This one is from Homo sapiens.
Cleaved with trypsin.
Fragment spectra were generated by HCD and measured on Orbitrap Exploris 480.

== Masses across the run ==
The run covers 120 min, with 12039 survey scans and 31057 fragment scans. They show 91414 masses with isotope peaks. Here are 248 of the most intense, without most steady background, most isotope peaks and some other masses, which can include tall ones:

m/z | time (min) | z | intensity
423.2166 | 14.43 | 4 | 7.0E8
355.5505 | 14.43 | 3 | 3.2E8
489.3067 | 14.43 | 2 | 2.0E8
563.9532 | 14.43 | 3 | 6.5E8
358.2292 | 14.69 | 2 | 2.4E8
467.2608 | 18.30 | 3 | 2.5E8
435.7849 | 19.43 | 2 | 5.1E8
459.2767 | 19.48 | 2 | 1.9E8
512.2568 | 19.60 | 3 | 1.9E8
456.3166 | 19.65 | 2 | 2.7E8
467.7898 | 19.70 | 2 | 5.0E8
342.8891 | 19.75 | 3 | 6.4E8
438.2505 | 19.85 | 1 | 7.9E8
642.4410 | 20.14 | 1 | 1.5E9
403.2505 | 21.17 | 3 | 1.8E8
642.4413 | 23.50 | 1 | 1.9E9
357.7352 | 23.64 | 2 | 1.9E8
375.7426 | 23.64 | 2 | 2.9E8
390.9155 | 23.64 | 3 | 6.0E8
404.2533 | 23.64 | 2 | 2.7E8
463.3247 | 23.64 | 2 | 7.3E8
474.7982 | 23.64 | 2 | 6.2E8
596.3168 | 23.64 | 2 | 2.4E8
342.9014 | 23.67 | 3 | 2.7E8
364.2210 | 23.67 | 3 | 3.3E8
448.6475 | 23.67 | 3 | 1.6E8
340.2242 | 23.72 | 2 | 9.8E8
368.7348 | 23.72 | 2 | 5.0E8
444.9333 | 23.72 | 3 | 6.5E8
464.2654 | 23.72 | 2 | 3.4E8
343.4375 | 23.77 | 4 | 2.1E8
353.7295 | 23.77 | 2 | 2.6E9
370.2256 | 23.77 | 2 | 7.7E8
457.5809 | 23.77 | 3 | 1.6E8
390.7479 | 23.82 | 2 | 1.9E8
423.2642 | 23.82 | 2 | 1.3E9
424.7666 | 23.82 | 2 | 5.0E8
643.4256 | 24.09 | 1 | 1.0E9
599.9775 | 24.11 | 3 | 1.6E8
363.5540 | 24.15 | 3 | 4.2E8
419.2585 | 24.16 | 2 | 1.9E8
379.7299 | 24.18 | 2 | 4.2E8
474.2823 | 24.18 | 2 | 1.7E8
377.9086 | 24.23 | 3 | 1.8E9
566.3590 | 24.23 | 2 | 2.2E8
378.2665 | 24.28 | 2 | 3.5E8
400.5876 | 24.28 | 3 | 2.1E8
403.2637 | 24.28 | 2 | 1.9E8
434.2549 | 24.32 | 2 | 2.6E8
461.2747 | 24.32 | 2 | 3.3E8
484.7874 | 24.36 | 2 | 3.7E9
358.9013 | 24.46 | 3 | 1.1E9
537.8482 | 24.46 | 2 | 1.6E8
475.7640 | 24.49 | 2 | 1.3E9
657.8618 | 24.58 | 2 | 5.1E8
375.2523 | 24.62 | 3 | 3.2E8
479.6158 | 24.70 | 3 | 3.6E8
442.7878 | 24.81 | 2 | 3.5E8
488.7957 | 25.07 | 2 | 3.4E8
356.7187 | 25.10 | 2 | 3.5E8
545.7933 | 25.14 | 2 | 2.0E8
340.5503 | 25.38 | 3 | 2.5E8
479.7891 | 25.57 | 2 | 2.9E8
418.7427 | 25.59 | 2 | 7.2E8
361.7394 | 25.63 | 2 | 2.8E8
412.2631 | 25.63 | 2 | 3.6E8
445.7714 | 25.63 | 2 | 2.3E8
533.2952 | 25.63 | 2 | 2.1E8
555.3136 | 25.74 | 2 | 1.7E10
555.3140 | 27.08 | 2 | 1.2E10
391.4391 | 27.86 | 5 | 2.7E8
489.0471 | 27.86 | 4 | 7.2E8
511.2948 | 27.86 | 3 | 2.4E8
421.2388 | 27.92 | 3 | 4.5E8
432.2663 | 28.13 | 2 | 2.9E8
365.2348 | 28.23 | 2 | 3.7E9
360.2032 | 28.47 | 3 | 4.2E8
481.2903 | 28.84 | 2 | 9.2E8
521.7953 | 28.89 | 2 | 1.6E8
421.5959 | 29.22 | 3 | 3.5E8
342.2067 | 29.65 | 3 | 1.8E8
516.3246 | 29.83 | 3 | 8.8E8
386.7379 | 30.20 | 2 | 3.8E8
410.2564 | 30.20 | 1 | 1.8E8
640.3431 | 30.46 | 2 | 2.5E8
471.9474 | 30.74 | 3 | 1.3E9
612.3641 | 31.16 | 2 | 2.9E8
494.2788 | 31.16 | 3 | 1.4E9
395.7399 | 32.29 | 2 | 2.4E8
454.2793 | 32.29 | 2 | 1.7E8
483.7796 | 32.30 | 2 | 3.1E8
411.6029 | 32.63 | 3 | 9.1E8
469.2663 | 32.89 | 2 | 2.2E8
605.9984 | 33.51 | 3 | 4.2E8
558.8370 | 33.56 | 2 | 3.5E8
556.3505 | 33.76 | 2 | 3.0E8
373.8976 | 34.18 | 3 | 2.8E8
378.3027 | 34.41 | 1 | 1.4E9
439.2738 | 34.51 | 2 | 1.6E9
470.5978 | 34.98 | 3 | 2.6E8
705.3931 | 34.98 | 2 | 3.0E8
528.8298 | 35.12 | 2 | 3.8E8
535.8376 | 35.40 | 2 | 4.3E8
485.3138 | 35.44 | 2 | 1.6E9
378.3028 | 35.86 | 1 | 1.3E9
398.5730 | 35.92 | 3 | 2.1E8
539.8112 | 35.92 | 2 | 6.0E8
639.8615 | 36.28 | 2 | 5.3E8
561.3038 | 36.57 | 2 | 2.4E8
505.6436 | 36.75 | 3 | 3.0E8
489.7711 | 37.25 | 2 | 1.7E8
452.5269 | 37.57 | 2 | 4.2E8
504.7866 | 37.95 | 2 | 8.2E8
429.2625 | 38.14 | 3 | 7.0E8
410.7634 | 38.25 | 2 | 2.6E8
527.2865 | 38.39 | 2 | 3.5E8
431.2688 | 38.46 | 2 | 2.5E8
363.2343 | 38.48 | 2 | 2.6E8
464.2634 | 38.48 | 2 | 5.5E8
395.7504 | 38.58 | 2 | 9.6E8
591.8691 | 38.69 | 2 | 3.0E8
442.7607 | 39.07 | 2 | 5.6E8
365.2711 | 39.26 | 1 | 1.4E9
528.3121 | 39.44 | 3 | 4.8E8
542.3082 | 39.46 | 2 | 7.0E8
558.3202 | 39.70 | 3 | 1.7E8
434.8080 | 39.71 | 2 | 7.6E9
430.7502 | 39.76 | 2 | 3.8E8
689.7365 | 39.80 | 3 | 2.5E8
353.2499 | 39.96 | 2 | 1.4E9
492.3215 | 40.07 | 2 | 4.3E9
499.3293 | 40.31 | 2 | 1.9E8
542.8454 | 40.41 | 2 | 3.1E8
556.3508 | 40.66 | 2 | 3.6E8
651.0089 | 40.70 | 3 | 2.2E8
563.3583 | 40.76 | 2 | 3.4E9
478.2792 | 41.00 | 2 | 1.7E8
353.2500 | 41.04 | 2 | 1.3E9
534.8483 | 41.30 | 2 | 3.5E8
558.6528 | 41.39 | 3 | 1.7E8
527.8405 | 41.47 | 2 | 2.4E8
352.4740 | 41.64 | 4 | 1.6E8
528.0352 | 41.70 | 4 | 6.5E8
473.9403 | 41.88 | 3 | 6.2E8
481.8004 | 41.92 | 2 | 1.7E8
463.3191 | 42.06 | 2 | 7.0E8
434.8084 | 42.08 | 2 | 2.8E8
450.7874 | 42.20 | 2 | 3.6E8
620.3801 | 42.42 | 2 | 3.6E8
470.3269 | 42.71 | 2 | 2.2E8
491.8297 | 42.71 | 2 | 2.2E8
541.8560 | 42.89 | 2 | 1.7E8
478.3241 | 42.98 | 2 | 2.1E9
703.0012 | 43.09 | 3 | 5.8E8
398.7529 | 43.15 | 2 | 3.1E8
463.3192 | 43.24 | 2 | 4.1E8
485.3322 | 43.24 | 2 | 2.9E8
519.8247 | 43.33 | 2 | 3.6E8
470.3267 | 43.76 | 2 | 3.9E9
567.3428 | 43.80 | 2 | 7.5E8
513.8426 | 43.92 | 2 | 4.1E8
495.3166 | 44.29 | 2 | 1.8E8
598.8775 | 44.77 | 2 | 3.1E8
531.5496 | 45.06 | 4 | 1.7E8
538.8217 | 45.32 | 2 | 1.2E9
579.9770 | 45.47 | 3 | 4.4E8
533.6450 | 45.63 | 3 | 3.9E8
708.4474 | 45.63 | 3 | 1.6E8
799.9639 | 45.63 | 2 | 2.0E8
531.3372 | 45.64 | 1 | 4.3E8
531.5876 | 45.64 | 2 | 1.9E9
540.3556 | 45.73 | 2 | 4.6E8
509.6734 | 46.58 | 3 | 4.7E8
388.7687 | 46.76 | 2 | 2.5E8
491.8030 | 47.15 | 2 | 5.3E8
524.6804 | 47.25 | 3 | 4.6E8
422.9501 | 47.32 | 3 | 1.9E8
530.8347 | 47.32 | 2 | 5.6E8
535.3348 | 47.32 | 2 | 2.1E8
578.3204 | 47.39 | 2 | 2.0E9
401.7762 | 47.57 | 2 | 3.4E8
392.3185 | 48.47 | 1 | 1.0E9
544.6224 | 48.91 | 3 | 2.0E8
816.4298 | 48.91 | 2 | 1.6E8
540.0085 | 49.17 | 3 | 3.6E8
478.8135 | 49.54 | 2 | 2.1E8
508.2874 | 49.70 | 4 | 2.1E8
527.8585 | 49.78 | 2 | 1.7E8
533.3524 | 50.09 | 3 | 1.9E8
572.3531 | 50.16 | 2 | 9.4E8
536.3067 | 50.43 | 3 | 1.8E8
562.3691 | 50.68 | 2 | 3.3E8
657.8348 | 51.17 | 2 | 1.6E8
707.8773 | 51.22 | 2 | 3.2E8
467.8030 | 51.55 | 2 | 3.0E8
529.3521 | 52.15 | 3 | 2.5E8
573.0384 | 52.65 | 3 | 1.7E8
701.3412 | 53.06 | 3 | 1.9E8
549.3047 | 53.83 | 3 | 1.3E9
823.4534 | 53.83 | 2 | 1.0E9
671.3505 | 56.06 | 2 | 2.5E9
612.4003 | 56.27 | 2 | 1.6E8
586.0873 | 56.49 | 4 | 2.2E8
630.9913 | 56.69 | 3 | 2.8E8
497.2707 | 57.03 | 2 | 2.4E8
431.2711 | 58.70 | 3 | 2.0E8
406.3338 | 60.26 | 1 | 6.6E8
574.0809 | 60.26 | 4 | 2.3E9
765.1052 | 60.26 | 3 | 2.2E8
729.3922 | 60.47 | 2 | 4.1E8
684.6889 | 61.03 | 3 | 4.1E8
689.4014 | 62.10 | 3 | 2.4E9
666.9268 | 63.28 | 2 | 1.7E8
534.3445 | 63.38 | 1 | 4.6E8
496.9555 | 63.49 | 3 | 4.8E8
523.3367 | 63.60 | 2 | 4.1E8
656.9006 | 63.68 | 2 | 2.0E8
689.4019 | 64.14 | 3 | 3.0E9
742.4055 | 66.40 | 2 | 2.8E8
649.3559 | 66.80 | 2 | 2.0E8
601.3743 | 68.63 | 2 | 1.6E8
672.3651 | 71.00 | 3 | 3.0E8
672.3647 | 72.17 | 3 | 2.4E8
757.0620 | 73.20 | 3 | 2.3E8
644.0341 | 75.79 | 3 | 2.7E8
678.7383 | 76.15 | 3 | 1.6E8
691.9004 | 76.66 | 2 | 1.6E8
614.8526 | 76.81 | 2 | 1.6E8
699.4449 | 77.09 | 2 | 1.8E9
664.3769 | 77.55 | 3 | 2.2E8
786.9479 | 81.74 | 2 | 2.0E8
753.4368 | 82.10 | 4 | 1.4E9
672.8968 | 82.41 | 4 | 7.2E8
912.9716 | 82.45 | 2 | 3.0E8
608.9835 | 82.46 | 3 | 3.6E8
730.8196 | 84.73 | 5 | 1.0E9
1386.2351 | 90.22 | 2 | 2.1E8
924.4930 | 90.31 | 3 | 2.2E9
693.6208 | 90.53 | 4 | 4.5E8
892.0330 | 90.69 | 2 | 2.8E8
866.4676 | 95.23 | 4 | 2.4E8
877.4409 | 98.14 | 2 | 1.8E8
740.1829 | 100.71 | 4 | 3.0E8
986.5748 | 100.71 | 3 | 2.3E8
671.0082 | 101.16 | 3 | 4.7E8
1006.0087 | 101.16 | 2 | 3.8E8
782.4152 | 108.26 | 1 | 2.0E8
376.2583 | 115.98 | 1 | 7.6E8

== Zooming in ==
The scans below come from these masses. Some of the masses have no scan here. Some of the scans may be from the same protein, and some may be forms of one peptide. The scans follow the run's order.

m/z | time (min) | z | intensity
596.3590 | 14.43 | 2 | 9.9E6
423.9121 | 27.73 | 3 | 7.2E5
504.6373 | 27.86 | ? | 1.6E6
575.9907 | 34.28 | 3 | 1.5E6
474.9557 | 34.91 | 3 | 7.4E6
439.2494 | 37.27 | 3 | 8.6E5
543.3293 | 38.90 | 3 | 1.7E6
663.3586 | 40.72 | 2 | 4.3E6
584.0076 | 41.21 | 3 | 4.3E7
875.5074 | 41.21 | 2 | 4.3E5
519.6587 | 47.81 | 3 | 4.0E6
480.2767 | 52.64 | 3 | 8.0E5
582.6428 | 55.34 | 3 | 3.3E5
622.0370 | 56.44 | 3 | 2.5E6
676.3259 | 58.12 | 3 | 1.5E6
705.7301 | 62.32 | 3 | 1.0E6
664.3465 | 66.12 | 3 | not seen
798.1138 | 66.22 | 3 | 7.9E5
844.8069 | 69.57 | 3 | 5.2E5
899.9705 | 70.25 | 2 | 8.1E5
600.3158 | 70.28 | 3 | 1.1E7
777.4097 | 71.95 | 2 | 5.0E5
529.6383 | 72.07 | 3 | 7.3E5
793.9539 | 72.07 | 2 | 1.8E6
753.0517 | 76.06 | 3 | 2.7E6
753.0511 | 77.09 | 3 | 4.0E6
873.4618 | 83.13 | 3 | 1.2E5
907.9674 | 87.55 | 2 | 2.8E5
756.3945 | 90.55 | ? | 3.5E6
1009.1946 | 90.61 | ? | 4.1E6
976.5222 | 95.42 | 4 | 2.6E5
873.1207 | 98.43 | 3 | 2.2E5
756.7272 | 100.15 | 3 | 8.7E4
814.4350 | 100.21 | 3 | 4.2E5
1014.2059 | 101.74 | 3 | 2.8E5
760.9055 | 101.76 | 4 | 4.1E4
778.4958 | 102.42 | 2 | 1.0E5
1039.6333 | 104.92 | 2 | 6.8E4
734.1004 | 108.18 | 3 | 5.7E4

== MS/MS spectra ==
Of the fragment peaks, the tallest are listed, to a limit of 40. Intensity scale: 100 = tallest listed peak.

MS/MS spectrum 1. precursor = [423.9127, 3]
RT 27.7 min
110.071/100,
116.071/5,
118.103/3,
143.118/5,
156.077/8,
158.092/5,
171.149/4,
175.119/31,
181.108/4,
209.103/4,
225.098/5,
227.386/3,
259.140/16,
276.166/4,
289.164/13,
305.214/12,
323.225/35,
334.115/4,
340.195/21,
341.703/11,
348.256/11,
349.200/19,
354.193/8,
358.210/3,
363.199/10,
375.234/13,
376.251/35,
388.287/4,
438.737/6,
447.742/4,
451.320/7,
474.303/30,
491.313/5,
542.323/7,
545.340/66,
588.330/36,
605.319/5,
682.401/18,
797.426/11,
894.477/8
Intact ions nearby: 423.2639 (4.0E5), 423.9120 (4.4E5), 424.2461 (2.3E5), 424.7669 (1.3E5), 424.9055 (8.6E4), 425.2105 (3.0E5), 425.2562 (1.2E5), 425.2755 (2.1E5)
Putative peptide: [TMTpro]-APN[Deamidated]HAVVTR
Reliability: 99%
Runners-up: none
From: Serotransferrin (TF, P02787)
Fragment matches: imm H 110.071, y1-NH3 158.092, y1 175.119, internal-HA-CO 181.108, internal-HA 209.103, y2-NH3 259.140, y2 276.166, intact tag 305.214, y6²⁺ 341.703, a1 348.256, b4-H2O²⁺ 354.193, y3-NH3 358.210, b4²⁺ 363.199, y3 375.234, b1 376.251, y8-H2O²⁺ 438.737, y8²⁺ 447.742, y4 474.303, y5 545.340, b3 588.330, y6 682.401, y7 797.426, y8 894.477

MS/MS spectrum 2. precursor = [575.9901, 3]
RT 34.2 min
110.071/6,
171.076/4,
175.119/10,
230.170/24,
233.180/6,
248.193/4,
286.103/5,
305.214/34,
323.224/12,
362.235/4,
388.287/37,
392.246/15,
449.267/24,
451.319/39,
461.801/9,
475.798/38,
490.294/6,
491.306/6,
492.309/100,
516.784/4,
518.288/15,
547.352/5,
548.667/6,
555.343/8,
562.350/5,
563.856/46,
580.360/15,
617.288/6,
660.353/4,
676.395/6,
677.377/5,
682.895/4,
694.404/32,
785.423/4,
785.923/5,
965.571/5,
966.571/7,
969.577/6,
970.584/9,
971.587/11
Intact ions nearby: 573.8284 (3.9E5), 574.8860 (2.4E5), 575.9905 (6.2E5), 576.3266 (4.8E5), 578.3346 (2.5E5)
Putative peptide: [TMTpro]-SGC[Trioxidation]K[TMTpro]NEK[TMTpro]
Reliability: 90%
Runners-up: none
From: Cytoplasmic dynein 1 heavy chain 1 (DYNC1H1, Q14204)
Fragment matches: intact tag 305.214, b1 392.246, b2 449.267, y1 451.319, b4²⁺ 516.784, y4-NH3²⁺ 555.343, y2-H2O 562.350, y4²⁺ 563.856, y2 580.360, y3-H2O 676.395, y3-NH3 677.377, y3 694.404

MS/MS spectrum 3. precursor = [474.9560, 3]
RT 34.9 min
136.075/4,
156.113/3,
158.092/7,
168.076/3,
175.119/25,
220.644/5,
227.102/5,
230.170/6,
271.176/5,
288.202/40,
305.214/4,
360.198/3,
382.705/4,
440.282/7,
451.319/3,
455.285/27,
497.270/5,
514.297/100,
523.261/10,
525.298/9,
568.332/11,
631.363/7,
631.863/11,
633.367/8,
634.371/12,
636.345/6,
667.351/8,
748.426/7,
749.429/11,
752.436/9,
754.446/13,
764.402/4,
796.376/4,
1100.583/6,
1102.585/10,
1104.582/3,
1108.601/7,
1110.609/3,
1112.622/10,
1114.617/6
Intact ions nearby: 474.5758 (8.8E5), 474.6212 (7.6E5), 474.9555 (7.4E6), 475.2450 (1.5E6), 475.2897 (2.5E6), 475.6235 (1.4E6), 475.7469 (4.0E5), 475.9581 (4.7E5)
Putative peptide: [TMTpro]-K[TMTpro]GDPELR
Reliability: 90%
Runners-up: none
From: N-acylglucosamine 2-epimerase (RENBP, P51606)
Fragment matches: y1-NH3 158.092, y1 175.119, internal-PE 227.102, y2-NH3 271.176, y2 288.202, intact tag 305.214, b3²⁺ 455.285, y4-NH3 497.270, y4 514.297, b5²⁺ 568.332

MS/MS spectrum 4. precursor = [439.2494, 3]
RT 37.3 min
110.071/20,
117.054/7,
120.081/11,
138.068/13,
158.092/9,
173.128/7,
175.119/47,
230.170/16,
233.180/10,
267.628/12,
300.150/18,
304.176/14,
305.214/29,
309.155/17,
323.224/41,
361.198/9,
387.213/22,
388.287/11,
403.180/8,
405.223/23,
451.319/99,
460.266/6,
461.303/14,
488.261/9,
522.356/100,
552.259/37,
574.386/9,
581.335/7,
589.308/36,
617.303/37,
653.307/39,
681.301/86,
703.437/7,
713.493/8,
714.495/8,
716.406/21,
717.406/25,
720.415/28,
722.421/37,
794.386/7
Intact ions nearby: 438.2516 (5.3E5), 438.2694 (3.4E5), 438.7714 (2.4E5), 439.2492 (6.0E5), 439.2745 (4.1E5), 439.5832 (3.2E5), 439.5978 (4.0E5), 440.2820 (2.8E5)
Putative peptide: RFTM[Oxidation]ELAK[TMTpro]
Reliability: 99%
Runners-up: none
From: Glutamate dehydrogenase 1, mitochondrial (GLUD1, P00367) (or a close relative)
Fragment matches: imm F 120.081, b4-H2O²⁺ 267.628, b2 304.176, intact tag 305.214, b3-H2O 387.213, b3 405.223, y1 451.319, b4-CH4SO 488.261, y2 522.356, b4 552.259, b5-CH4SO 617.303, a5 653.307, b5 681.301, b6 794.386

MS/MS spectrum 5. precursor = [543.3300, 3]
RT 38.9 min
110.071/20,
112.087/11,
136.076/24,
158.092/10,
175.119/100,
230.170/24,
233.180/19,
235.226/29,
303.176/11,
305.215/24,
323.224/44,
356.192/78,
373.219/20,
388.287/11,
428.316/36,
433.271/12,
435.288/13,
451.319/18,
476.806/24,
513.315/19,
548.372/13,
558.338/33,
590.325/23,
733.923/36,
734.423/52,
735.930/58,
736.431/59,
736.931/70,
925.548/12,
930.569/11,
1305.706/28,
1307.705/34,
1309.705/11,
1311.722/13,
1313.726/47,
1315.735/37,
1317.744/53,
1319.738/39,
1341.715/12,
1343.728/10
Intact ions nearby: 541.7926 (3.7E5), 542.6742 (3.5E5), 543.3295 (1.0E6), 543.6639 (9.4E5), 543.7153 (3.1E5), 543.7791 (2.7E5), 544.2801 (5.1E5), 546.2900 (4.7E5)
Putative peptide: [TMTpro]-NTK[TMTpro]YPIQR
Reliability: 98%
Runners-up: none
From: Cytoplasmic dynein 1 heavy chain 1 (DYNC1H1, Q14204)
Fragment matches: imm R-NH3 112.087, imm Y 136.076, y1-NH3 158.092, y1 175.119, y2 303.176, intact tag 305.215, b3²⁺ 476.806, y4 513.315, b4²⁺ 558.338

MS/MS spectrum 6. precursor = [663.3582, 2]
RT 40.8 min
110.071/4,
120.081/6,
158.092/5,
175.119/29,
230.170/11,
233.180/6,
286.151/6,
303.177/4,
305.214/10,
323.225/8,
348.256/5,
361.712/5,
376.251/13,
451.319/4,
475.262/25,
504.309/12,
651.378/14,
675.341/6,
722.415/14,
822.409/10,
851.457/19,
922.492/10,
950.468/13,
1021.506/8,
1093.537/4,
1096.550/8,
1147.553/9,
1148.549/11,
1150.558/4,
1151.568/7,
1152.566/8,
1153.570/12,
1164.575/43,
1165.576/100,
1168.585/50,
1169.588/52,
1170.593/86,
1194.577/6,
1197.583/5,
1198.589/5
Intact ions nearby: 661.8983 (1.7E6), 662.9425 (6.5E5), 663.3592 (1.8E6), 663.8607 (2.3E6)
Putative peptide: [TMTpro]-AQFAEATQR
Reliability: 99%
Runners-up: none
From: E3 UFM1-protein ligase 1 (UFL1, O94874)
Fragment matches: imm F 120.081, y1-NH3 158.092, y1 175.119, y2-NH3 286.151, y2 303.177, intact tag 305.214, a1 348.256, b1 376.251, y4 475.262, b2 504.309, b3 651.378, y6 675.341, b4 722.415, y7 822.409, b5 851.457, b6 922.492, y8 950.468

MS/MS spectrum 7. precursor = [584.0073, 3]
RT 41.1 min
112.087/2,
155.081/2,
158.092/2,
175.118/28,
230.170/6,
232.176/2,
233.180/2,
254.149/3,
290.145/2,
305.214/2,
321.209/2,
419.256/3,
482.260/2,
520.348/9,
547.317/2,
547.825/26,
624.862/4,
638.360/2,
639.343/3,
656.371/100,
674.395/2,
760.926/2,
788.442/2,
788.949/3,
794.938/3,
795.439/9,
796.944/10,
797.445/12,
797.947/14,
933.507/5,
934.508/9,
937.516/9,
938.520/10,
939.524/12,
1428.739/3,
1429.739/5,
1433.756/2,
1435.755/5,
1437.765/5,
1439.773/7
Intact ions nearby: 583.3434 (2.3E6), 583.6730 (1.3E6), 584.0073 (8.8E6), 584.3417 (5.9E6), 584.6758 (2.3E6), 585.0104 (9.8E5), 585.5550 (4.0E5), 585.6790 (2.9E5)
Putative peptide: [TMTpro]-NQK[TMTpro]DPGVLDR
Reliability: 99%
Runners-up: none
From: Protein S100-A11 (S100A11, P31949)
Fragment matches: imm R-NH3 112.087, internal-PG 155.081, y1-NH3 158.092, y1 175.118, internal-PGV 254.149, y2 290.145, intact tag 305.214, b1 419.256, internal-PGVLD 482.260, b2 547.317, b4²⁺ 547.825, b6²⁺ 624.862, y6-H2O 638.360, y6-NH3 639.343, y6 656.371, b7²⁺ 674.395

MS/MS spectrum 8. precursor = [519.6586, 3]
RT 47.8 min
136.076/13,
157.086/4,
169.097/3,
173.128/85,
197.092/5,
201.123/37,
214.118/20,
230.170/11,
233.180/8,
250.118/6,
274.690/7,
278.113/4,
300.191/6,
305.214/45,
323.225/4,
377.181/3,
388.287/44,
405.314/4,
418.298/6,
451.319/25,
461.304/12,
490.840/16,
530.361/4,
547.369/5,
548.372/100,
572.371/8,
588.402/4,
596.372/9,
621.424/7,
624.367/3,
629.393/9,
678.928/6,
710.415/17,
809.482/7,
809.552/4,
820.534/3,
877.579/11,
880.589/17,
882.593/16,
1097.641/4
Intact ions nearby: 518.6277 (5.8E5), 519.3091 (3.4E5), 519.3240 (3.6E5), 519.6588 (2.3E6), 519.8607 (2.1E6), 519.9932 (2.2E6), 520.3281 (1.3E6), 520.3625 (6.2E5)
Putative peptide: SIVNYK[TMTpro]PK[TMTpro]
Reliability: 99%
Runners-up: none
From: Alpha-actinin-1 (ACTN1, P12814)
Fragment matches: imm Y 136.076, a2 173.128, b2 201.123, internal-VN 214.118, internal-NY-CO 250.118, y2²⁺ 274.690, internal-NY 278.113, b3 300.191, intact tag 305.214, internal-VNY 377.181, y1 451.319, y3²⁺ 490.840, y2-H2O 530.361, y2 548.372, y4²⁺ 572.371, internal-YK[TMTpro] 596.372, y5²⁺ 629.393, y6²⁺ 678.928, internal-NYK[TMTpro] 710.415, internal-VNYK[TMTpro] 809.482

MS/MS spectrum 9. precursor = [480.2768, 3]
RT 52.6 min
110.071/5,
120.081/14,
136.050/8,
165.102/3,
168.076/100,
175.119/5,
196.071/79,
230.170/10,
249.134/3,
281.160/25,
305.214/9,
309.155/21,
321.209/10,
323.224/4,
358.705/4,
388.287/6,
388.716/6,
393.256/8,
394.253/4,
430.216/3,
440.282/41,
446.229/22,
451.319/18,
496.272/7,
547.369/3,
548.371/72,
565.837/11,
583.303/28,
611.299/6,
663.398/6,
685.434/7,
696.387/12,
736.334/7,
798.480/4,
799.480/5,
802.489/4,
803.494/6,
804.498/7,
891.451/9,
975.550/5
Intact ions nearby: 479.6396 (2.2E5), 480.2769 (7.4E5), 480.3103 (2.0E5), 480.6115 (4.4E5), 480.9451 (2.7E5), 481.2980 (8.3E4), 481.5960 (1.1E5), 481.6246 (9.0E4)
Putative peptide: [TMTpro]-TSPWDPK[TMTpro]
Reliability: 50%
Runners-up: none
From: Pre-rRNA-processing protein TSR1 homolog (TSR1, Q2NL82), if the peptide is right
Fragment matches: intact tag 305.214, y1 451.319, y2 548.371, y3 663.398, b5 891.451

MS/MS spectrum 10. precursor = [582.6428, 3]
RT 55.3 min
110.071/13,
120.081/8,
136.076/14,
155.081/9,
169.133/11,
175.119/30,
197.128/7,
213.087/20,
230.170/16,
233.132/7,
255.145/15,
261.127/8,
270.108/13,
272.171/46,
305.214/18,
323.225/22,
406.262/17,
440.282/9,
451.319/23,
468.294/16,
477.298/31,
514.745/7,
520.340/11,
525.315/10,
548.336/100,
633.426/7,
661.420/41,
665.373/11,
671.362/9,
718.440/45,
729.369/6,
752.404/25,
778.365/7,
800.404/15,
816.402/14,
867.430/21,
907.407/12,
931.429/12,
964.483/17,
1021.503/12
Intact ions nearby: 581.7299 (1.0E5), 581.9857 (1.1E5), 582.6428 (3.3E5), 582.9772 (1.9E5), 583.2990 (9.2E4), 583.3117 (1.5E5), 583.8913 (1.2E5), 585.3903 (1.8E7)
Putative peptide: [TMTpro]-TAALGPDSM[Oxidation]GGPVPR
Reliability: 99%
Runners-up: none
From: Protein YIF1A (YIF1A, O95070)
Fragment matches: internal-GP 155.081, internal-PV-CO 169.133, y1 175.119, internal-PV 197.128, internal-PD 213.087, y2-NH3 255.145, internal-GPD 270.108, y2 272.171, intact tag 305.214, b1 406.262, y4 468.294, b2 477.298, y10²⁺ 514.745, a3 520.340, y5 525.315, b3 548.336, a4 633.426, b4 661.420, y7-CH4SO 665.373, b5 718.440, y7 729.369, y8-CH4SO 752.404, y8 816.402, y9-CH4SO 867.430, y9 931.429, y10-CH4SO 964.483, y11-CH4SO 1021.503

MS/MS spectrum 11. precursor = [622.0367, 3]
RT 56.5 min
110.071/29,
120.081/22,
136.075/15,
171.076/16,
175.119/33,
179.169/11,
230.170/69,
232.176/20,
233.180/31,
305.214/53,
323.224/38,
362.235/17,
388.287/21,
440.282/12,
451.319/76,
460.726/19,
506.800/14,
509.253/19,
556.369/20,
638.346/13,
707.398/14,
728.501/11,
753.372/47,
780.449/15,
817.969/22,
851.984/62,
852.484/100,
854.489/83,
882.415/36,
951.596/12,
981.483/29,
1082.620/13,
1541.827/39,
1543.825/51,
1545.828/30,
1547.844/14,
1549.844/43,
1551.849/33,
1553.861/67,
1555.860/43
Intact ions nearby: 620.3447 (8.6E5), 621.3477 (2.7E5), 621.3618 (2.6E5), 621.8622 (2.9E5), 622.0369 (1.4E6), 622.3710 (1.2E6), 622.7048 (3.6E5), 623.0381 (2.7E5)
Putative peptide: [TMTpro]-GFEDEVK[TMTpro]K[TMTpro]
Reliability: 99%
Runners-up: none
From: eIF5-mimic protein 2 (BZW1, Q7L1Q6)
Fragment matches: imm F 120.081, intact tag 305.214, b1 362.235, y1 451.319, y4²⁺ 556.369, b3 638.346, b7²⁺ 707.398, b4 753.372, b5 882.415, b6 981.483

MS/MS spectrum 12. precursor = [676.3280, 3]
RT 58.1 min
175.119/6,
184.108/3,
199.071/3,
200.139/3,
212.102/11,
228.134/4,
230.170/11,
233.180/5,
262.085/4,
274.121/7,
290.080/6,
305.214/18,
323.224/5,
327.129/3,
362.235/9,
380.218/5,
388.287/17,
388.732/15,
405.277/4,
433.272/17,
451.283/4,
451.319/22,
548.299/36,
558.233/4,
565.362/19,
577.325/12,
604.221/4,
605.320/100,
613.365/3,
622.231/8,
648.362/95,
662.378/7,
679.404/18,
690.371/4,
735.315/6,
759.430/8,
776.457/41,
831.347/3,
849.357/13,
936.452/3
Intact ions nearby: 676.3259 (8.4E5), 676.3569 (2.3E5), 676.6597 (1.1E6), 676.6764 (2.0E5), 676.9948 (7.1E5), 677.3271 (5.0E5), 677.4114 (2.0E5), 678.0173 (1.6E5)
Putative peptide: LC[Carbamidomethyl]M[Oxidation]GSGLNLC[Carbamidomethyl]EPNNK[TMTpro]
Reliability: 99%
Runners-up: none
From: Serotransferrin (TF, P02787)
Fragment matches: b2 274.121, intact tag 305.214, y4-NH3²⁺ 380.218, y4²⁺ 388.732, y1 451.319, b6-CH4SO 558.233, y2 565.362, b6-H2O 604.221, b6 622.231, y3-NH3 662.378, y3 679.404, b7 735.315, y4-NH3 759.430, y4 776.457, b8-H2O 831.347, b8 849.357

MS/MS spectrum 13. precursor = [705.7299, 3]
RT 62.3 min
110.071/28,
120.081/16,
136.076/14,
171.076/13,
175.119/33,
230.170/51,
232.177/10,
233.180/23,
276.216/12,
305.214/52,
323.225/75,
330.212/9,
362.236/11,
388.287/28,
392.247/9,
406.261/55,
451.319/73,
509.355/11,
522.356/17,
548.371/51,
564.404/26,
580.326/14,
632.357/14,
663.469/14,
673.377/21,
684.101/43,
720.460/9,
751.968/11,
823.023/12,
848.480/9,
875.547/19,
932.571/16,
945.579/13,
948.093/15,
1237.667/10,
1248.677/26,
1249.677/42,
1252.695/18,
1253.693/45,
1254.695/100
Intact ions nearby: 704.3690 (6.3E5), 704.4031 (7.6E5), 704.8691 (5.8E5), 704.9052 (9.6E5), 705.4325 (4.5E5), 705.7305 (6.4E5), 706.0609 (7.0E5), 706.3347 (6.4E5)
Putative peptide: no confident match

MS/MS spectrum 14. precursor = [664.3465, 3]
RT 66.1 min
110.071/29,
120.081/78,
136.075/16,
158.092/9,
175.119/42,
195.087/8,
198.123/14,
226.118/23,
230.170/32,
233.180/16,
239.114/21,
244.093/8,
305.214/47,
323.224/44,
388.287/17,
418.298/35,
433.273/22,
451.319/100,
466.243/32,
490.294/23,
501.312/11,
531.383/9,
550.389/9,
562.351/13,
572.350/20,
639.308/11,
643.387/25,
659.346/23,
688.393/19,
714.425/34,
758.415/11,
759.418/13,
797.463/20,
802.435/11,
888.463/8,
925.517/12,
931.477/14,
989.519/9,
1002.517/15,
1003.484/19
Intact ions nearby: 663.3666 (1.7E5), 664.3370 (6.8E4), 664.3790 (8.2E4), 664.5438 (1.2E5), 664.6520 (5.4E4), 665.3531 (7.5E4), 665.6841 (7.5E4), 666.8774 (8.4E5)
Putative peptide: [TMTpro]-QGPTNEAQM[Oxidation]AAAAALAR
Reliability: 99%
Runners-up: none
From: UBX domain-containing protein 6 (UBXN6, Q9BZV1)
Fragment matches: y1-NH3 158.092, y1 175.119, intact tag 305.214, b1 433.273, b2 490.294, y5 501.312, y6 572.350, y7 643.387, b4 688.393, y8 714.425, y9-CH4SO 797.463, b5 802.435, y10-CH4SO 925.517, b6 931.477, y10 989.519, b7 1002.517

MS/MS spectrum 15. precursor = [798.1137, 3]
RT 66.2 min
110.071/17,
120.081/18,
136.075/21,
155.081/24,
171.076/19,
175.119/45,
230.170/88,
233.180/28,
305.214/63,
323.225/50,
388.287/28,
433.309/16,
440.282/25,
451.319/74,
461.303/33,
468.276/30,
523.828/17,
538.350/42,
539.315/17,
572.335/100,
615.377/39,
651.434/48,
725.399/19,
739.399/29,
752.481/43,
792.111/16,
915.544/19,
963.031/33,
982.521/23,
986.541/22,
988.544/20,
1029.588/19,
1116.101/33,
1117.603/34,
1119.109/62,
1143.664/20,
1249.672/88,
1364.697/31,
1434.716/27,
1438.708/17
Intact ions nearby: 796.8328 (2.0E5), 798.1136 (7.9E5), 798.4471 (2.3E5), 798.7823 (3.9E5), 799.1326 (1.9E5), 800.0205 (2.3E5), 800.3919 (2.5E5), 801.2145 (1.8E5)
Putative peptide: [TMTpro]-YAGK[TMTpro]DGYNYTLSK[TMTpro]
Reliability: 99%
Runners-up: none
From: Protein S100-A11 (S100A11, P31949)
Fragment matches: imm Y 136.075, intact tag 305.214, y1-H2O 433.309, a1 440.282, y1 451.319, b1 468.276, y2 538.350, b2 539.315, b5²⁺ 572.335, y3 651.434, b8²⁺ 739.399, y4 752.481, parent-H2O³⁺ 792.111, y5 915.544, y12²⁺ 963.031, y6 1029.588, b5 1143.664, y8 1249.672, y9 1364.697

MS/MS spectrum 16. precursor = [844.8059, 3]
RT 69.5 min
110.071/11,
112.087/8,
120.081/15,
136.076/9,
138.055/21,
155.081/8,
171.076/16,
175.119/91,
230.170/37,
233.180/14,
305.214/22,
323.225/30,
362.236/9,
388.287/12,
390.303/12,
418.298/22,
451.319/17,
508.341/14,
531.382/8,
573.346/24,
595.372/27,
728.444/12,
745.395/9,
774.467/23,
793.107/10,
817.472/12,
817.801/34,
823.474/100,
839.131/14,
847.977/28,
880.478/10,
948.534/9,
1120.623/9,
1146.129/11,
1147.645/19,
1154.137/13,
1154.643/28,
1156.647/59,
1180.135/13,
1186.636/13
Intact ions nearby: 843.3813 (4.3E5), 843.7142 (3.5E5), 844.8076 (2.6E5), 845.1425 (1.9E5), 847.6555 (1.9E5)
Putative peptide: [TMTpro]-ILAGDK[TMTpro]NYITM[Oxidation]DELRR
Reliability: 90%
Runners-up: none
From: Alpha-actinin-1 (ACTN1, P12814)
Fragment matches: imm R-NH3 112.087, imm Y 136.076, y1 175.119, intact tag 305.214, a1 390.303, b1 418.298, b2 531.382, y4 573.346, b6-NH3²⁺ 595.372, b5 774.467, parent-CH4SO³⁺ 823.474, parent-NH3³⁺ 839.131

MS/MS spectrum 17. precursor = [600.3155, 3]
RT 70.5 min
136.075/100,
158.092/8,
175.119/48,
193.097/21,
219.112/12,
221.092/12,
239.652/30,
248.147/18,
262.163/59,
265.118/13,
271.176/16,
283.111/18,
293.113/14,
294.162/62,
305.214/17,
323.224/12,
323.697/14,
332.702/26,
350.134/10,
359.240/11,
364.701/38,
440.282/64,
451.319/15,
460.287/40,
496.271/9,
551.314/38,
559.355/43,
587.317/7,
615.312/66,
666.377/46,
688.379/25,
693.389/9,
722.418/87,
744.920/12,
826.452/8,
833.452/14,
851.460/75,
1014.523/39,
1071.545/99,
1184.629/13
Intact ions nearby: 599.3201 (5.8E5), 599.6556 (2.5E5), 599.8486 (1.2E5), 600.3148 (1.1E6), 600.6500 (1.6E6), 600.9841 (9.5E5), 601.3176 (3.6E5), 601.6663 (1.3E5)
Putative peptide: [TMTpro]-M[Oxidation]YLGYEYVTAIR
Reliability: 99%
Runners-up: none
From: Serotransferrin (TF, P02787)
Fragment matches: imm Y 136.075, y1-NH3 158.092, y1 175.119, internal-GY-CO 193.097, internal-GY 221.092, internal-YE-CO 265.118, y2-NH3 271.176, internal-YE 293.113, intact tag 305.214, internal-GYE 350.134, y3 359.240, y4 460.287, b2-CH4SO 551.314, y5 559.355, a2 587.317, b2 615.312, y6 722.418, y7-H2O 833.452, y7 851.460, y8 1014.523, y9 1071.545, y10 1184.629

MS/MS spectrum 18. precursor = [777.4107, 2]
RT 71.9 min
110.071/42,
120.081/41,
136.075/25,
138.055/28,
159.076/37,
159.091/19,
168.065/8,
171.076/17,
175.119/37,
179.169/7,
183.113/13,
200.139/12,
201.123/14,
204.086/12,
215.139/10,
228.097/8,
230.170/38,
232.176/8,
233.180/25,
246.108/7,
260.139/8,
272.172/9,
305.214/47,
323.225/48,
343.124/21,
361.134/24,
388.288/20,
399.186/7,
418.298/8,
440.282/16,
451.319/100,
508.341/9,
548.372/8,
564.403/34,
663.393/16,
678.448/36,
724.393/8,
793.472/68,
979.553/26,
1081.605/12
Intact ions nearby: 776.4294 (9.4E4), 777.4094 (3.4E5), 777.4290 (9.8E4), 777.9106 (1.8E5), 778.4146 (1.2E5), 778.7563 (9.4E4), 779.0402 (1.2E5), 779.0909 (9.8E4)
Putative peptide: SASDLTWDNLK[TMTpro]
Reliability: 99%
Runners-up: none
From: Serotransferrin (TF, P02787)
Fragment matches: b2 159.076, imm W 159.091, internal-LT 215.139, b3-H2O 228.097, b3 246.108, intact tag 305.214, b4-H2O 343.124, b4 361.134, y1 451.319, y2 564.403, y3 678.448, y4 793.472, y5 979.553

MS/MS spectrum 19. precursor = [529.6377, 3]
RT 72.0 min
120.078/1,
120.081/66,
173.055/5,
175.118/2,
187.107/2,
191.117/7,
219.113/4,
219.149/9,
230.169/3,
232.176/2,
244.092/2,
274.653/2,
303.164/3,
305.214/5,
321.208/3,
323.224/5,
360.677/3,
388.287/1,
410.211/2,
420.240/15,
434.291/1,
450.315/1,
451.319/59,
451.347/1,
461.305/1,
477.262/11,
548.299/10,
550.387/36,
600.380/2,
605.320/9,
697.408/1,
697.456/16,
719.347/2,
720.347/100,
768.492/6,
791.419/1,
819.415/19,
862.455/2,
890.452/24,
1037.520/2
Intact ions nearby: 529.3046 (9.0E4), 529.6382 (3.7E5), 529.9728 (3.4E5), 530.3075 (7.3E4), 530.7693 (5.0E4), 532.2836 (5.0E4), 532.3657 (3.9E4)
Putative peptide: [TMTpro]-DGAGDVAFVK[TMTpro]
Reliability: 99%
Runners-up: none
From: Serotransferrin (TF, P02787)
Fragment matches: imm F 120.081, internal-GD 173.055, internal-AF-CO 191.117, internal-AF 219.113, internal-AGD 244.092, intact tag 305.214, b1 420.240, y1 451.319, b2 477.262, b3 548.299, y2 550.387, b4 605.320, y3 697.456, b5 720.347, y4 768.492, a6 791.419, b6 819.415, a7 862.455, b7 890.452, b8 1037.520

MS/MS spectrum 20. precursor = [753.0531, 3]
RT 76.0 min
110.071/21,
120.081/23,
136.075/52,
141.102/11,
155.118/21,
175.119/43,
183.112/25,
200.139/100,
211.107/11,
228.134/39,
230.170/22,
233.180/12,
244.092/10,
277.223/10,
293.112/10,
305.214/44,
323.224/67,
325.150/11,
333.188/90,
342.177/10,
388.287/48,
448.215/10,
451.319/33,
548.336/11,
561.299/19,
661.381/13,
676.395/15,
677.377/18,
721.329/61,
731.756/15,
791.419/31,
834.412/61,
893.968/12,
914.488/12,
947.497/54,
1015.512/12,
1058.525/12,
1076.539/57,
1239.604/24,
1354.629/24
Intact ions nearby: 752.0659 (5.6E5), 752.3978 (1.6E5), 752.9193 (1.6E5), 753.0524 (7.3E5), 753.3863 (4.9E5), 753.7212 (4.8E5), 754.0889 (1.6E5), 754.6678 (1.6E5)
Putative peptide: NLNEK[TMTpro]DYELLC[Carbamidomethyl]LDGTR
Reliability: 99%
Runners-up: none
From: Serotransferrin (TF, P02787)
Fragment matches: imm Y 136.075, y1 175.119, a2 200.139, b2-NH3 211.107, b2 228.134, internal-NE 244.092, internal-YE 293.112, intact tag 305.214, b3-NH3 325.150, y3 333.188, b3 342.177, y4 448.215, internal-K[TMTpro]D 548.336, y5 561.299, internal-NEK[TMTpro] 676.395, internal-EK[TMTpro]D 677.377, y6 721.329, internal-NEK[TMTpro]D 791.419, y7 834.412, y12²⁺ 893.968, y8 947.497, y14²⁺ 1015.512, y9-H2O 1058.525, y9 1076.539, y10 1239.604, y11 1354.629

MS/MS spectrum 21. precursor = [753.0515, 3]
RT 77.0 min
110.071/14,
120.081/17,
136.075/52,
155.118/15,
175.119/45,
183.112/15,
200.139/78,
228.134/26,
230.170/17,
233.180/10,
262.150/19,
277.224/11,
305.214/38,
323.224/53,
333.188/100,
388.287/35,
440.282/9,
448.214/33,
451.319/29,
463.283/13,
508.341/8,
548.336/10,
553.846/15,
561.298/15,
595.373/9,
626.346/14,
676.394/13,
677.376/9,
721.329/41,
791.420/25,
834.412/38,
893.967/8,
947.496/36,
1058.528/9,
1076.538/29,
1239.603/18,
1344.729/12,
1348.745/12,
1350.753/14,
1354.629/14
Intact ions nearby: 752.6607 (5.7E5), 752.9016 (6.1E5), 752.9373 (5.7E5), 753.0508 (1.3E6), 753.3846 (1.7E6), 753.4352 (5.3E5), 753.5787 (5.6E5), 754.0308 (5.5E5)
The same precursor as scan 20. The peaks in common include that scan's y5, y6, y7, y8, y9, y10, y11 and y12²⁺.
Putative peptide: NLNEK[TMTpro]DYELLC[Carbamidomethyl]LDGTR
Reliability: 99%
Runners-up: none
From: Serotransferrin (TF, P02787)
Fragment matches: imm Y 136.075, y1 175.119, a2 200.139, b2 228.134, intact tag 305.214, y3 333.188, y4 448.214, internal-K[TMTpro]D 548.336, y5 561.298, internal-NEK[TMTpro] 676.394, internal-EK[TMTpro]D 677.376, y6 721.329, internal-NEK[TMTpro]D 791.420, y7 834.412, y12²⁺ 893.967, y8 947.496, y9-H2O 1058.528, y9 1076.538, y10 1239.603, y11 1354.629

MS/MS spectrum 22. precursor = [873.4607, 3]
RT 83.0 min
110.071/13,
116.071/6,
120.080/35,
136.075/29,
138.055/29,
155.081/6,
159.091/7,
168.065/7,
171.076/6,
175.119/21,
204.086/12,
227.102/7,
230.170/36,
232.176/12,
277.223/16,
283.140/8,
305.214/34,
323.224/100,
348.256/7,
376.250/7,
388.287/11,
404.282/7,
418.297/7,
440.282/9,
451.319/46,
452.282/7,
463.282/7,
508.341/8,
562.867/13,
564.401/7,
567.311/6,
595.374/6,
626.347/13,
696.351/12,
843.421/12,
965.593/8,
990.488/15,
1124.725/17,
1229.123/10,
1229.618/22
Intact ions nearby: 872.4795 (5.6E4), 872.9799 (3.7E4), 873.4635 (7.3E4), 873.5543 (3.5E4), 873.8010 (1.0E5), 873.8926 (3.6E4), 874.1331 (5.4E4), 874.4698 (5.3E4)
Putative peptide: [TMTpro]-FDEFFSEGC[Carbamidomethyl]APGSK[TMTpro]K[TMTpro]
Reliability: 99%
Runners-up: none
From: Serotransferrin (TF, P02787)
Fragment matches: imm F 120.080, intact tag 305.214, y1 451.319, b1 452.282, y5²⁺ 562.867, b2 567.311, b3 696.351, b4 843.421, b5 990.488, y5 1124.725

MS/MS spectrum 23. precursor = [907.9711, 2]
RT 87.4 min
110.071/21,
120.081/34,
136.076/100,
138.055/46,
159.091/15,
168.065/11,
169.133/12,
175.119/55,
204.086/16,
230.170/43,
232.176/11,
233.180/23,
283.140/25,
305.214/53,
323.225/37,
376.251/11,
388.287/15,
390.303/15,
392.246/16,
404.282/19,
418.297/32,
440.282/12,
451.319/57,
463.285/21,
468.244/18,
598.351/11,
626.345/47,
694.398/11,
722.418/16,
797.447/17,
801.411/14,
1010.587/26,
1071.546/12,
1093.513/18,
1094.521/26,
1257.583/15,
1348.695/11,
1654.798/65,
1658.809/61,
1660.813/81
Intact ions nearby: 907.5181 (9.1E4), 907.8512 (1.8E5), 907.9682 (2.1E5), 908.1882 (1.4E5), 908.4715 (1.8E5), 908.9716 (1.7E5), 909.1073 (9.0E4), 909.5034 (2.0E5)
Putative peptide: [TMTpro]-M[Dioxidation]YLGYEYVTAIR
Reliability: 40%
Runners-up: none
From: Serotransferrin (TF, P02787), if the peptide is right
Fragment matches: imm Y 136.076, y1 175.119, intact tag 305.214, b1 468.244, y6 722.418, b4 801.411, y9 1071.546, b6 1093.513

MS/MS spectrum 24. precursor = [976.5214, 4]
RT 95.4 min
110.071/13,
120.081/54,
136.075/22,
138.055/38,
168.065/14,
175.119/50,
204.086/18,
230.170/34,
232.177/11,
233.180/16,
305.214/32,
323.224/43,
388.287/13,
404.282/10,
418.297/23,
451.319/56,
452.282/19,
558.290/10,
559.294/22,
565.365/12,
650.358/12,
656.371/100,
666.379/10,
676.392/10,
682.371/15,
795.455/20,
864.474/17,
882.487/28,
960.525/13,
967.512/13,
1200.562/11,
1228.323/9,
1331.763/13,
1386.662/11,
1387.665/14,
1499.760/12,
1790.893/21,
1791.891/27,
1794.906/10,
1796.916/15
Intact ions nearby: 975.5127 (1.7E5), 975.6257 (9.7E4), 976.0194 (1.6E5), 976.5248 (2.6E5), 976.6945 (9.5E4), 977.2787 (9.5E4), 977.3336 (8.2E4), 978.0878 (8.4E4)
Putative peptide: [TMTpro]-TEFLSFM[Oxidation]N[Deamidated]TELAAFTK[TMTpro]N[Deamidated]QK[TMTpro]DPGVLDR
Reliability: 45%
Runners-up: [TMTpro]-TEFLSFM[Oxidation]NTELAAFTK[TMTpro]N[Deamidated]QK[TMTpro]DPGVLDR via the M+1 peak (confidence 5%)
Deamidation and a 13C precursor both add about 1 Da.
From: Protein S100-A11 (S100A11, P31949), if the peptide is right
Fragment matches (top candidate): imm F 120.081, y1 175.119, intact tag 305.214, y6 656.371, y9²⁺ 666.379, internal-K[TMTpro]N[Deamidated]Q 676.392, b3 682.371, b4 795.455, b5-H2O 864.474, b5 882.487, parent-CH4SO⁴⁺ 960.525, y9 1331.763

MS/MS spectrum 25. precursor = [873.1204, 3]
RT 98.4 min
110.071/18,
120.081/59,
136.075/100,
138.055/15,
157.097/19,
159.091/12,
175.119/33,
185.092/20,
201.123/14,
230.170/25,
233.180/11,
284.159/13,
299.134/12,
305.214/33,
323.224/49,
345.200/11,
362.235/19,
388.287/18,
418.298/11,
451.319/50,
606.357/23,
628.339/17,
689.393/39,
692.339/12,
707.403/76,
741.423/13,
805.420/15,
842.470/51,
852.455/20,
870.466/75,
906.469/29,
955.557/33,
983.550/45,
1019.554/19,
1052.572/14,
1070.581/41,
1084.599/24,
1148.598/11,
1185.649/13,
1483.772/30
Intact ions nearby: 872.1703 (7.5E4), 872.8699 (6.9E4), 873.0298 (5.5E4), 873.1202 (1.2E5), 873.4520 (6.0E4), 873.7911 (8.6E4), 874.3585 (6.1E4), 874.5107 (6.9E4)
Putative peptide: [TMTpro]-GPFTYISPSNTELTLM[Oxidation]IQER
Reliability: 99%
Runners-up: none
From: Adhesion G protein-coupled receptor E5 (ADGRE5, P48960)
Fragment matches: imm F 120.081, imm Y 136.075, internal-SP-CO 157.097, y1 175.119, internal-SP 185.092, internal-IS 201.123, internal-PSN 299.134, intact tag 305.214, b1 362.235, b3 606.357, y5-CH4SO 628.339, b4-H2O 689.393, y5 692.339, b4 707.403, y6-CH4SO 741.423, y6 805.420, a5 842.470, b5-H2O 852.455, b5 870.466, y7 906.469, a6 955.557, b6 983.550, y8 1019.554, b7-H2O 1052.572, b7 1070.581, y9-CH4SO 1084.599, y9 1148.598, y10-CH4SO 1185.649, y13-CH4SO 1483.772

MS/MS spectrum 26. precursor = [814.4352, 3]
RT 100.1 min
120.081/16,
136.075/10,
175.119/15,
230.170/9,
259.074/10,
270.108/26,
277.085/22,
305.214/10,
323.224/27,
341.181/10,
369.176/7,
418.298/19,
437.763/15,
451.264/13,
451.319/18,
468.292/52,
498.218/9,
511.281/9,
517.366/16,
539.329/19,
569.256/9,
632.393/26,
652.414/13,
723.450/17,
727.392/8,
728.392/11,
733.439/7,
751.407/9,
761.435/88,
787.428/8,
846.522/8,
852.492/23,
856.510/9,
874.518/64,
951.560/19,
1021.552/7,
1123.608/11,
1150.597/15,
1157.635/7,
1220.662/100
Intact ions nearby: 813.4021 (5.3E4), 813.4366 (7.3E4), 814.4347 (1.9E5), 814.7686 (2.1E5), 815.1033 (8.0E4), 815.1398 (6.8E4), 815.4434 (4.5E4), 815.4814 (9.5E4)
Putative peptide: [TMTpro]-LVDELM[Oxidation]EAPGDVEALAPPVR
Reliability: 99%
Runners-up: none
From: Adhesion G protein-coupled receptor E5 (ADGRE5, P48960)
Fragment matches: y1 175.119, internal-M[Oxidation]E-H2O 259.074, internal-PGD 270.108, internal-M[Oxidation]E 277.085, intact tag 305.214, internal-PGDV 369.176, b1 418.298, y4-NH3 451.264, y4 468.292, internal-PGDVE 498.218, b2 517.366, y5 539.329, internal-PGDVEA 569.256, b3 632.393, y6 652.414, y7 723.450, a4 733.439, b4 761.435, a5 846.522, y8 852.492, b5-H2O 856.510, b5 874.518, y9 951.560, b6 1021.552, y11 1123.608, b7 1150.597, b8-CH4SO 1157.635, y12 1220.662

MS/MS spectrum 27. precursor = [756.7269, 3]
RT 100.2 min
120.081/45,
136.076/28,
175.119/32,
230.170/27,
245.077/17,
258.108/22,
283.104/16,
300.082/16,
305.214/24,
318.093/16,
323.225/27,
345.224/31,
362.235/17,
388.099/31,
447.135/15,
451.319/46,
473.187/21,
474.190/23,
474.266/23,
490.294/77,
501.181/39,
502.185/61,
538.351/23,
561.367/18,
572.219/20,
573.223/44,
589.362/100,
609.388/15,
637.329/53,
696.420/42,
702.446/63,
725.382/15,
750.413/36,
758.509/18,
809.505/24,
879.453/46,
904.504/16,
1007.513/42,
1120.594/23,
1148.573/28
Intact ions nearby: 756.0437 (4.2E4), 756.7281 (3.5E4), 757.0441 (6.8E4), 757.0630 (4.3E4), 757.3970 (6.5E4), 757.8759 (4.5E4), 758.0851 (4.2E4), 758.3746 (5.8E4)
Putative peptide: [TMTpro]-GQVLN[Deamidated]SDELQELYEGLR
Reliability: 95%
Runners-up: none
From: Pyridoxal kinase (PDXK, O00764)
Fragment matches: imm Y 136.076, y1 175.119, internal-DE 245.077, internal-QE 258.108, internal-N[Deamidated]SD-H2O 300.082, intact tag 305.214, internal-N[Deamidated]SD 318.093, y3 345.224, b1 362.235, internal-N[Deamidated]SDE 447.135, y4 474.266, b2 490.294, a3 561.367, b3 589.362, y5 637.329, b4 702.446, y6 750.413, y7 879.453, b6 904.504, y8 1007.513, y9 1120.594, b8 1148.573

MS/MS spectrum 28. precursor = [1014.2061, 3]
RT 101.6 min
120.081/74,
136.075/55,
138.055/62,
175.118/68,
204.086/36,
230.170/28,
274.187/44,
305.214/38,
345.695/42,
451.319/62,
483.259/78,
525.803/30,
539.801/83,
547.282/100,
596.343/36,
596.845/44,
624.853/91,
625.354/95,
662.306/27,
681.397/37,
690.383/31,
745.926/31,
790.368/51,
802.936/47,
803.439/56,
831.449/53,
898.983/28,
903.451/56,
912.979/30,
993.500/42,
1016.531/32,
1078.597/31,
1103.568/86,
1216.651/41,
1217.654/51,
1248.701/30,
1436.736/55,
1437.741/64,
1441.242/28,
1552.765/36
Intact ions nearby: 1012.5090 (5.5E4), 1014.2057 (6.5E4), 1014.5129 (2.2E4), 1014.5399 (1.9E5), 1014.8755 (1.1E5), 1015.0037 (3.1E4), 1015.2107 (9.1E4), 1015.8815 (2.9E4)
Putative peptide: [TMTpro]-RNDFQLIGIQDGYLSLLQDSGEVR
Reliability: 99%
Runners-up: none
From: Eukaryotic translation initiation factor 5A-1 (EIF5A, P63241)
Fragment matches: imm F 120.081, imm Y 136.075, y1 175.118, y2 274.187, intact tag 305.214, b3²⁺ 345.695, b5²⁺ 483.259, b6²⁺ 539.801, y5 547.282, b7²⁺ 596.343, b7²⁺ 13C 596.845, b8²⁺ 624.853, b8²⁺ 13C 625.354, y6 662.306, b9²⁺ 681.397, b3 690.383, y7 790.368, b11²⁺ 802.936, b11²⁺ 13C 803.439, b12²⁺ 831.449, y8 903.451, b13²⁺ 912.979, y9 1016.531, b6 1078.597, y10 1103.568, y11 1216.651, y11 13C 1217.654, b8 1248.701, y13 1436.736, y13 13C 1437.741

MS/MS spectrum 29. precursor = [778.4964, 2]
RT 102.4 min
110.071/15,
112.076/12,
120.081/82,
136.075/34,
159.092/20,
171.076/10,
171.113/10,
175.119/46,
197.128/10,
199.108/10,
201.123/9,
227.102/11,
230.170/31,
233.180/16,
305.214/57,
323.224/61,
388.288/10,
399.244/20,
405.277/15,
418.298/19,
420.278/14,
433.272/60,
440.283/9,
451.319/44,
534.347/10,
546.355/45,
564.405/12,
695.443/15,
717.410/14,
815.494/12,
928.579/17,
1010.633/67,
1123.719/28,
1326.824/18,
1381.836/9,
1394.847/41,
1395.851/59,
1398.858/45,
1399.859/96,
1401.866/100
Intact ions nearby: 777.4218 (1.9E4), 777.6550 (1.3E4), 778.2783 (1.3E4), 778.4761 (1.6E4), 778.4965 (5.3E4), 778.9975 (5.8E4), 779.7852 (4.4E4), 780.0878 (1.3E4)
Putative peptide: [TMTpro]-QLPTALLQVLR
Reliability: 99%
Runners-up: none
From: UPF0450 protein C17orf58 (C17orf58, Q2M2W7)
Fragment matches: y1 175.119, intact tag 305.214, a1 405.277, b1 433.272, b2 546.355, b5 815.494, b6 928.579, y9 1010.633, y10 1123.719

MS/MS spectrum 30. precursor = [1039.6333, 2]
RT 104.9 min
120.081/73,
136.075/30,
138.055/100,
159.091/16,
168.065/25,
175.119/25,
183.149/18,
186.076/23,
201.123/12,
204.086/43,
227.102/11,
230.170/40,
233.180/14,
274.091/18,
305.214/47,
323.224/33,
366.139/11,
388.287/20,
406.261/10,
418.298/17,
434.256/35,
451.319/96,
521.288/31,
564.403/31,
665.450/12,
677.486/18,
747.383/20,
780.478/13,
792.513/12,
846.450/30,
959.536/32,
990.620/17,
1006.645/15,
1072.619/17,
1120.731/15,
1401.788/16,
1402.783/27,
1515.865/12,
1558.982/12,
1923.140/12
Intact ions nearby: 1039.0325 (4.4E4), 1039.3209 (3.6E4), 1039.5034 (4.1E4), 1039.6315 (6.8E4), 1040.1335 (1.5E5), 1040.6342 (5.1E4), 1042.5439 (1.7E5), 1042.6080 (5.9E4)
Putative peptide: [TMTpro]-ESPEVLLTLDILK[TMTpro]
Reliability: 99%
Runners-up: none
From: Cytoplasmic dynein 1 heavy chain 1 (DYNC1H1, Q14204)
Fragment matches: intact tag 305.214, a1 406.261, b1 434.256, y1 451.319, b2 521.288, y2 564.403, y3 677.486, b4 747.383, y4 792.513, b5 846.450, b6 959.536, y6 1006.645, b7 1072.619, b10 1401.788, b10 13C 1402.783

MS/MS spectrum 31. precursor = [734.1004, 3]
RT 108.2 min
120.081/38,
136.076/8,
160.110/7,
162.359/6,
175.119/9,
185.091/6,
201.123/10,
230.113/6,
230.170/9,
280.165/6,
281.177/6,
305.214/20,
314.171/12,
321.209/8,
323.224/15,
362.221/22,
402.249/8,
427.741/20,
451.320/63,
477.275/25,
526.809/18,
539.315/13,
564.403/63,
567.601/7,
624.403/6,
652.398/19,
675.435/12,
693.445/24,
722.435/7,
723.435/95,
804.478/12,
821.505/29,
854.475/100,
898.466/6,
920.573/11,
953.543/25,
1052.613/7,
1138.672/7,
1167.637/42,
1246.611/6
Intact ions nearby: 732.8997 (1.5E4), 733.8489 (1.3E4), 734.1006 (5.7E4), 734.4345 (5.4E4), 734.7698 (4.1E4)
Putative peptide: [TMTpro]-SFLAMVVDIVQELK[TMTpro]
Reliability: 99%
Runners-up: none
From: Pyridoxal kinase (PDXK, O00764)
Fragment matches: imm F 120.081, intact tag 305.214, internal-VVD 314.171, y4-H2O²⁺ 402.249, y1 451.320, b2 539.315, y2 564.403, a3 624.403, b3 652.398, y3-H2O 675.435, y3 693.445, b4 723.435, y4-NH3 804.478, y4 821.505, b5 854.475, y5 920.573, b6 953.543, b7 1052.613, b8 1167.637

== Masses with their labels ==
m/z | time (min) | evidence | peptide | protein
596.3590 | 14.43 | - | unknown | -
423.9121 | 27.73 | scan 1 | [TMTpro]-APN[Deamidated]HAVVTR | TF
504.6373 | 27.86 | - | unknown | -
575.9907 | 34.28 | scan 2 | [TMTpro]-SGC[Trioxidation]K[TMTpro]NEK[TMTpro] | DYNC1H1
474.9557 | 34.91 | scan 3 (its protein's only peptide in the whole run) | [TMTpro]-K[TMTpro]GDPELR | RENBP (rests on one peptide)
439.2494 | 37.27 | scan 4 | RFTM[Oxidation]ELAK[TMTpro] | GLUD1 (or a close relative)
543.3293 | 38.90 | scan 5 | [TMTpro]-NTK[TMTpro]YPIQR | DYNC1H1
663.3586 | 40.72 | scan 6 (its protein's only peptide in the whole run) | [TMTpro]-AQFAEATQR | UFL1 (rests on one peptide)
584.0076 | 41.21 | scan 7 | [TMTpro]-NQK[TMTpro]DPGVLDR | S100A11
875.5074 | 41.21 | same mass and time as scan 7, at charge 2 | [TMTpro]-NQK[TMTpro]DPGVLDR | S100A11
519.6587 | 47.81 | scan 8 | SIVNYK[TMTpro]PK[TMTpro] | ACTN1
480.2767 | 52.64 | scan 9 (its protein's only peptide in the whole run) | [TMTpro]-TSPWDPK[TMTpro] (only a guess) | TSR1, if the peptide is right (rests on one peptide)
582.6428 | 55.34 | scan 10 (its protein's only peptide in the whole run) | [TMTpro]-TAALGPDSM[Oxidation]GGPVPR | YIF1A (rests on one peptide)
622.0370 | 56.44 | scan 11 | [TMTpro]-GFEDEVK[TMTpro]K[TMTpro] | BZW1
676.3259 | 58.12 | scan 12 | LC[Carbamidomethyl]M[Oxidation]GSGLNLC[Carbamidomethyl]EPNNK[TMTpro] | TF
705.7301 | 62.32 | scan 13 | unknown | -
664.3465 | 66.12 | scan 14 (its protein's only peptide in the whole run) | [TMTpro]-QGPTNEAQM[Oxidation]AAAAALAR | UBXN6 (rests on one peptide)
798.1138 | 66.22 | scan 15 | [TMTpro]-YAGK[TMTpro]DGYNYTLSK[TMTpro] | S100A11
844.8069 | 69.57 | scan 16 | [TMTpro]-ILAGDK[TMTpro]NYITM[Oxidation]DELRR | ACTN1
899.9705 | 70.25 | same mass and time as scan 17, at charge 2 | [TMTpro]-M[Oxidation]YLGYEYVTAIR | TF
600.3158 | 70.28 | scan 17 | [TMTpro]-M[Oxidation]YLGYEYVTAIR | TF
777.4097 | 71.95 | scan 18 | SASDLTWDNLK[TMTpro] | TF
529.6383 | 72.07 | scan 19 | [TMTpro]-DGAGDVAFVK[TMTpro] | TF
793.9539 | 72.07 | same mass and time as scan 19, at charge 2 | [TMTpro]-DGAGDVAFVK[TMTpro] | TF
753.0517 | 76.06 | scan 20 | NLNEK[TMTpro]DYELLC[Carbamidomethyl]LDGTR | TF
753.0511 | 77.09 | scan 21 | NLNEK[TMTpro]DYELLC[Carbamidomethyl]LDGTR | TF
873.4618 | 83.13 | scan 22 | [TMTpro]-FDEFFSEGC[Carbamidomethyl]APGSK[TMTpro]K[TMTpro] | TF
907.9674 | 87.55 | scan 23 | [TMTpro]-M[Dioxidation]YLGYEYVTAIR (only a guess) | TF, if the peptide is right
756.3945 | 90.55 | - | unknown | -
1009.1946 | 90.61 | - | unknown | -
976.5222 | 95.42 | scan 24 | [TMTpro]-TEFLSFM[Oxidation]N[Deamidated]TELAAFTK[TMTpro]N[Deamidated]QK[TMTpro]DPGVLDR (only a guess) | S100A11, if the peptide is right
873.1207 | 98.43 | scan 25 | [TMTpro]-GPFTYISPSNTELTLM[Oxidation]IQER | ADGRE5
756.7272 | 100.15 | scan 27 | [TMTpro]-GQVLN[Deamidated]SDELQELYEGLR | PDXK
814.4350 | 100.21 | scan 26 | [TMTpro]-LVDELM[Oxidation]EAPGDVEALAPPVR | ADGRE5
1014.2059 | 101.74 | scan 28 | [TMTpro]-RNDFQLIGIQDGYLSLLQDSGEVR | EIF5A
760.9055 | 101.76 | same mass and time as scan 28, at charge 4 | [TMTpro]-RNDFQLIGIQDGYLSLLQDSGEVR | EIF5A
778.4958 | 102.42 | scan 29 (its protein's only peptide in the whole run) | [TMTpro]-QLPTALLQVLR | C17orf58 (rests on one peptide)
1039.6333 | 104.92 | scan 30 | [TMTpro]-ESPEVLLTLDILK[TMTpro] | DYNC1H1
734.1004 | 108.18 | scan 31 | [TMTpro]-SFLAMVVDIVQELK[TMTpro] | PDXK

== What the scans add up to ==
- Scans 1, 12, 17, 18, 19, 20, 21 and 22: 7 peptides of Serotransferrin (TF, P02787). These scans cover residues 216-225, 332-343, 454-464, 495-509, 516-530, 572-587 and 601-609 of its 698 residues. Scan 23 may belong here too.
- Scans 2, 5 and 30: 3 peptides of Cytoplasmic dynein 1 heavy chain 1 (DYNC1H1, Q14204). These scans cover residues 293-305, 369-376 and 2983-2989 of its 4646 residues.
- Scans 7 and 15: 2 peptides of Protein S100-A11 (S100A11, P31949). These scans cover residues 24-36 and 53-62 of its 105 residues. Scan 24 may belong here too.
- Scans 8 and 16: 2 peptides of Alpha-actinin-1 (ACTN1, P12814). These scans cover residues 677-684 and 835-850 of its 892 residues.
- Scans 25 and 26: 2 peptides of Adhesion G protein-coupled receptor E5 (ADGRE5, P48960). These scans cover residues 304-323 and 348-367 of its 835 residues.
- Scans 27 and 31: 2 peptides of Pyridoxal kinase (PDXK, O00764). These scans cover residues 54-70 and 89-102 of its 312 residues.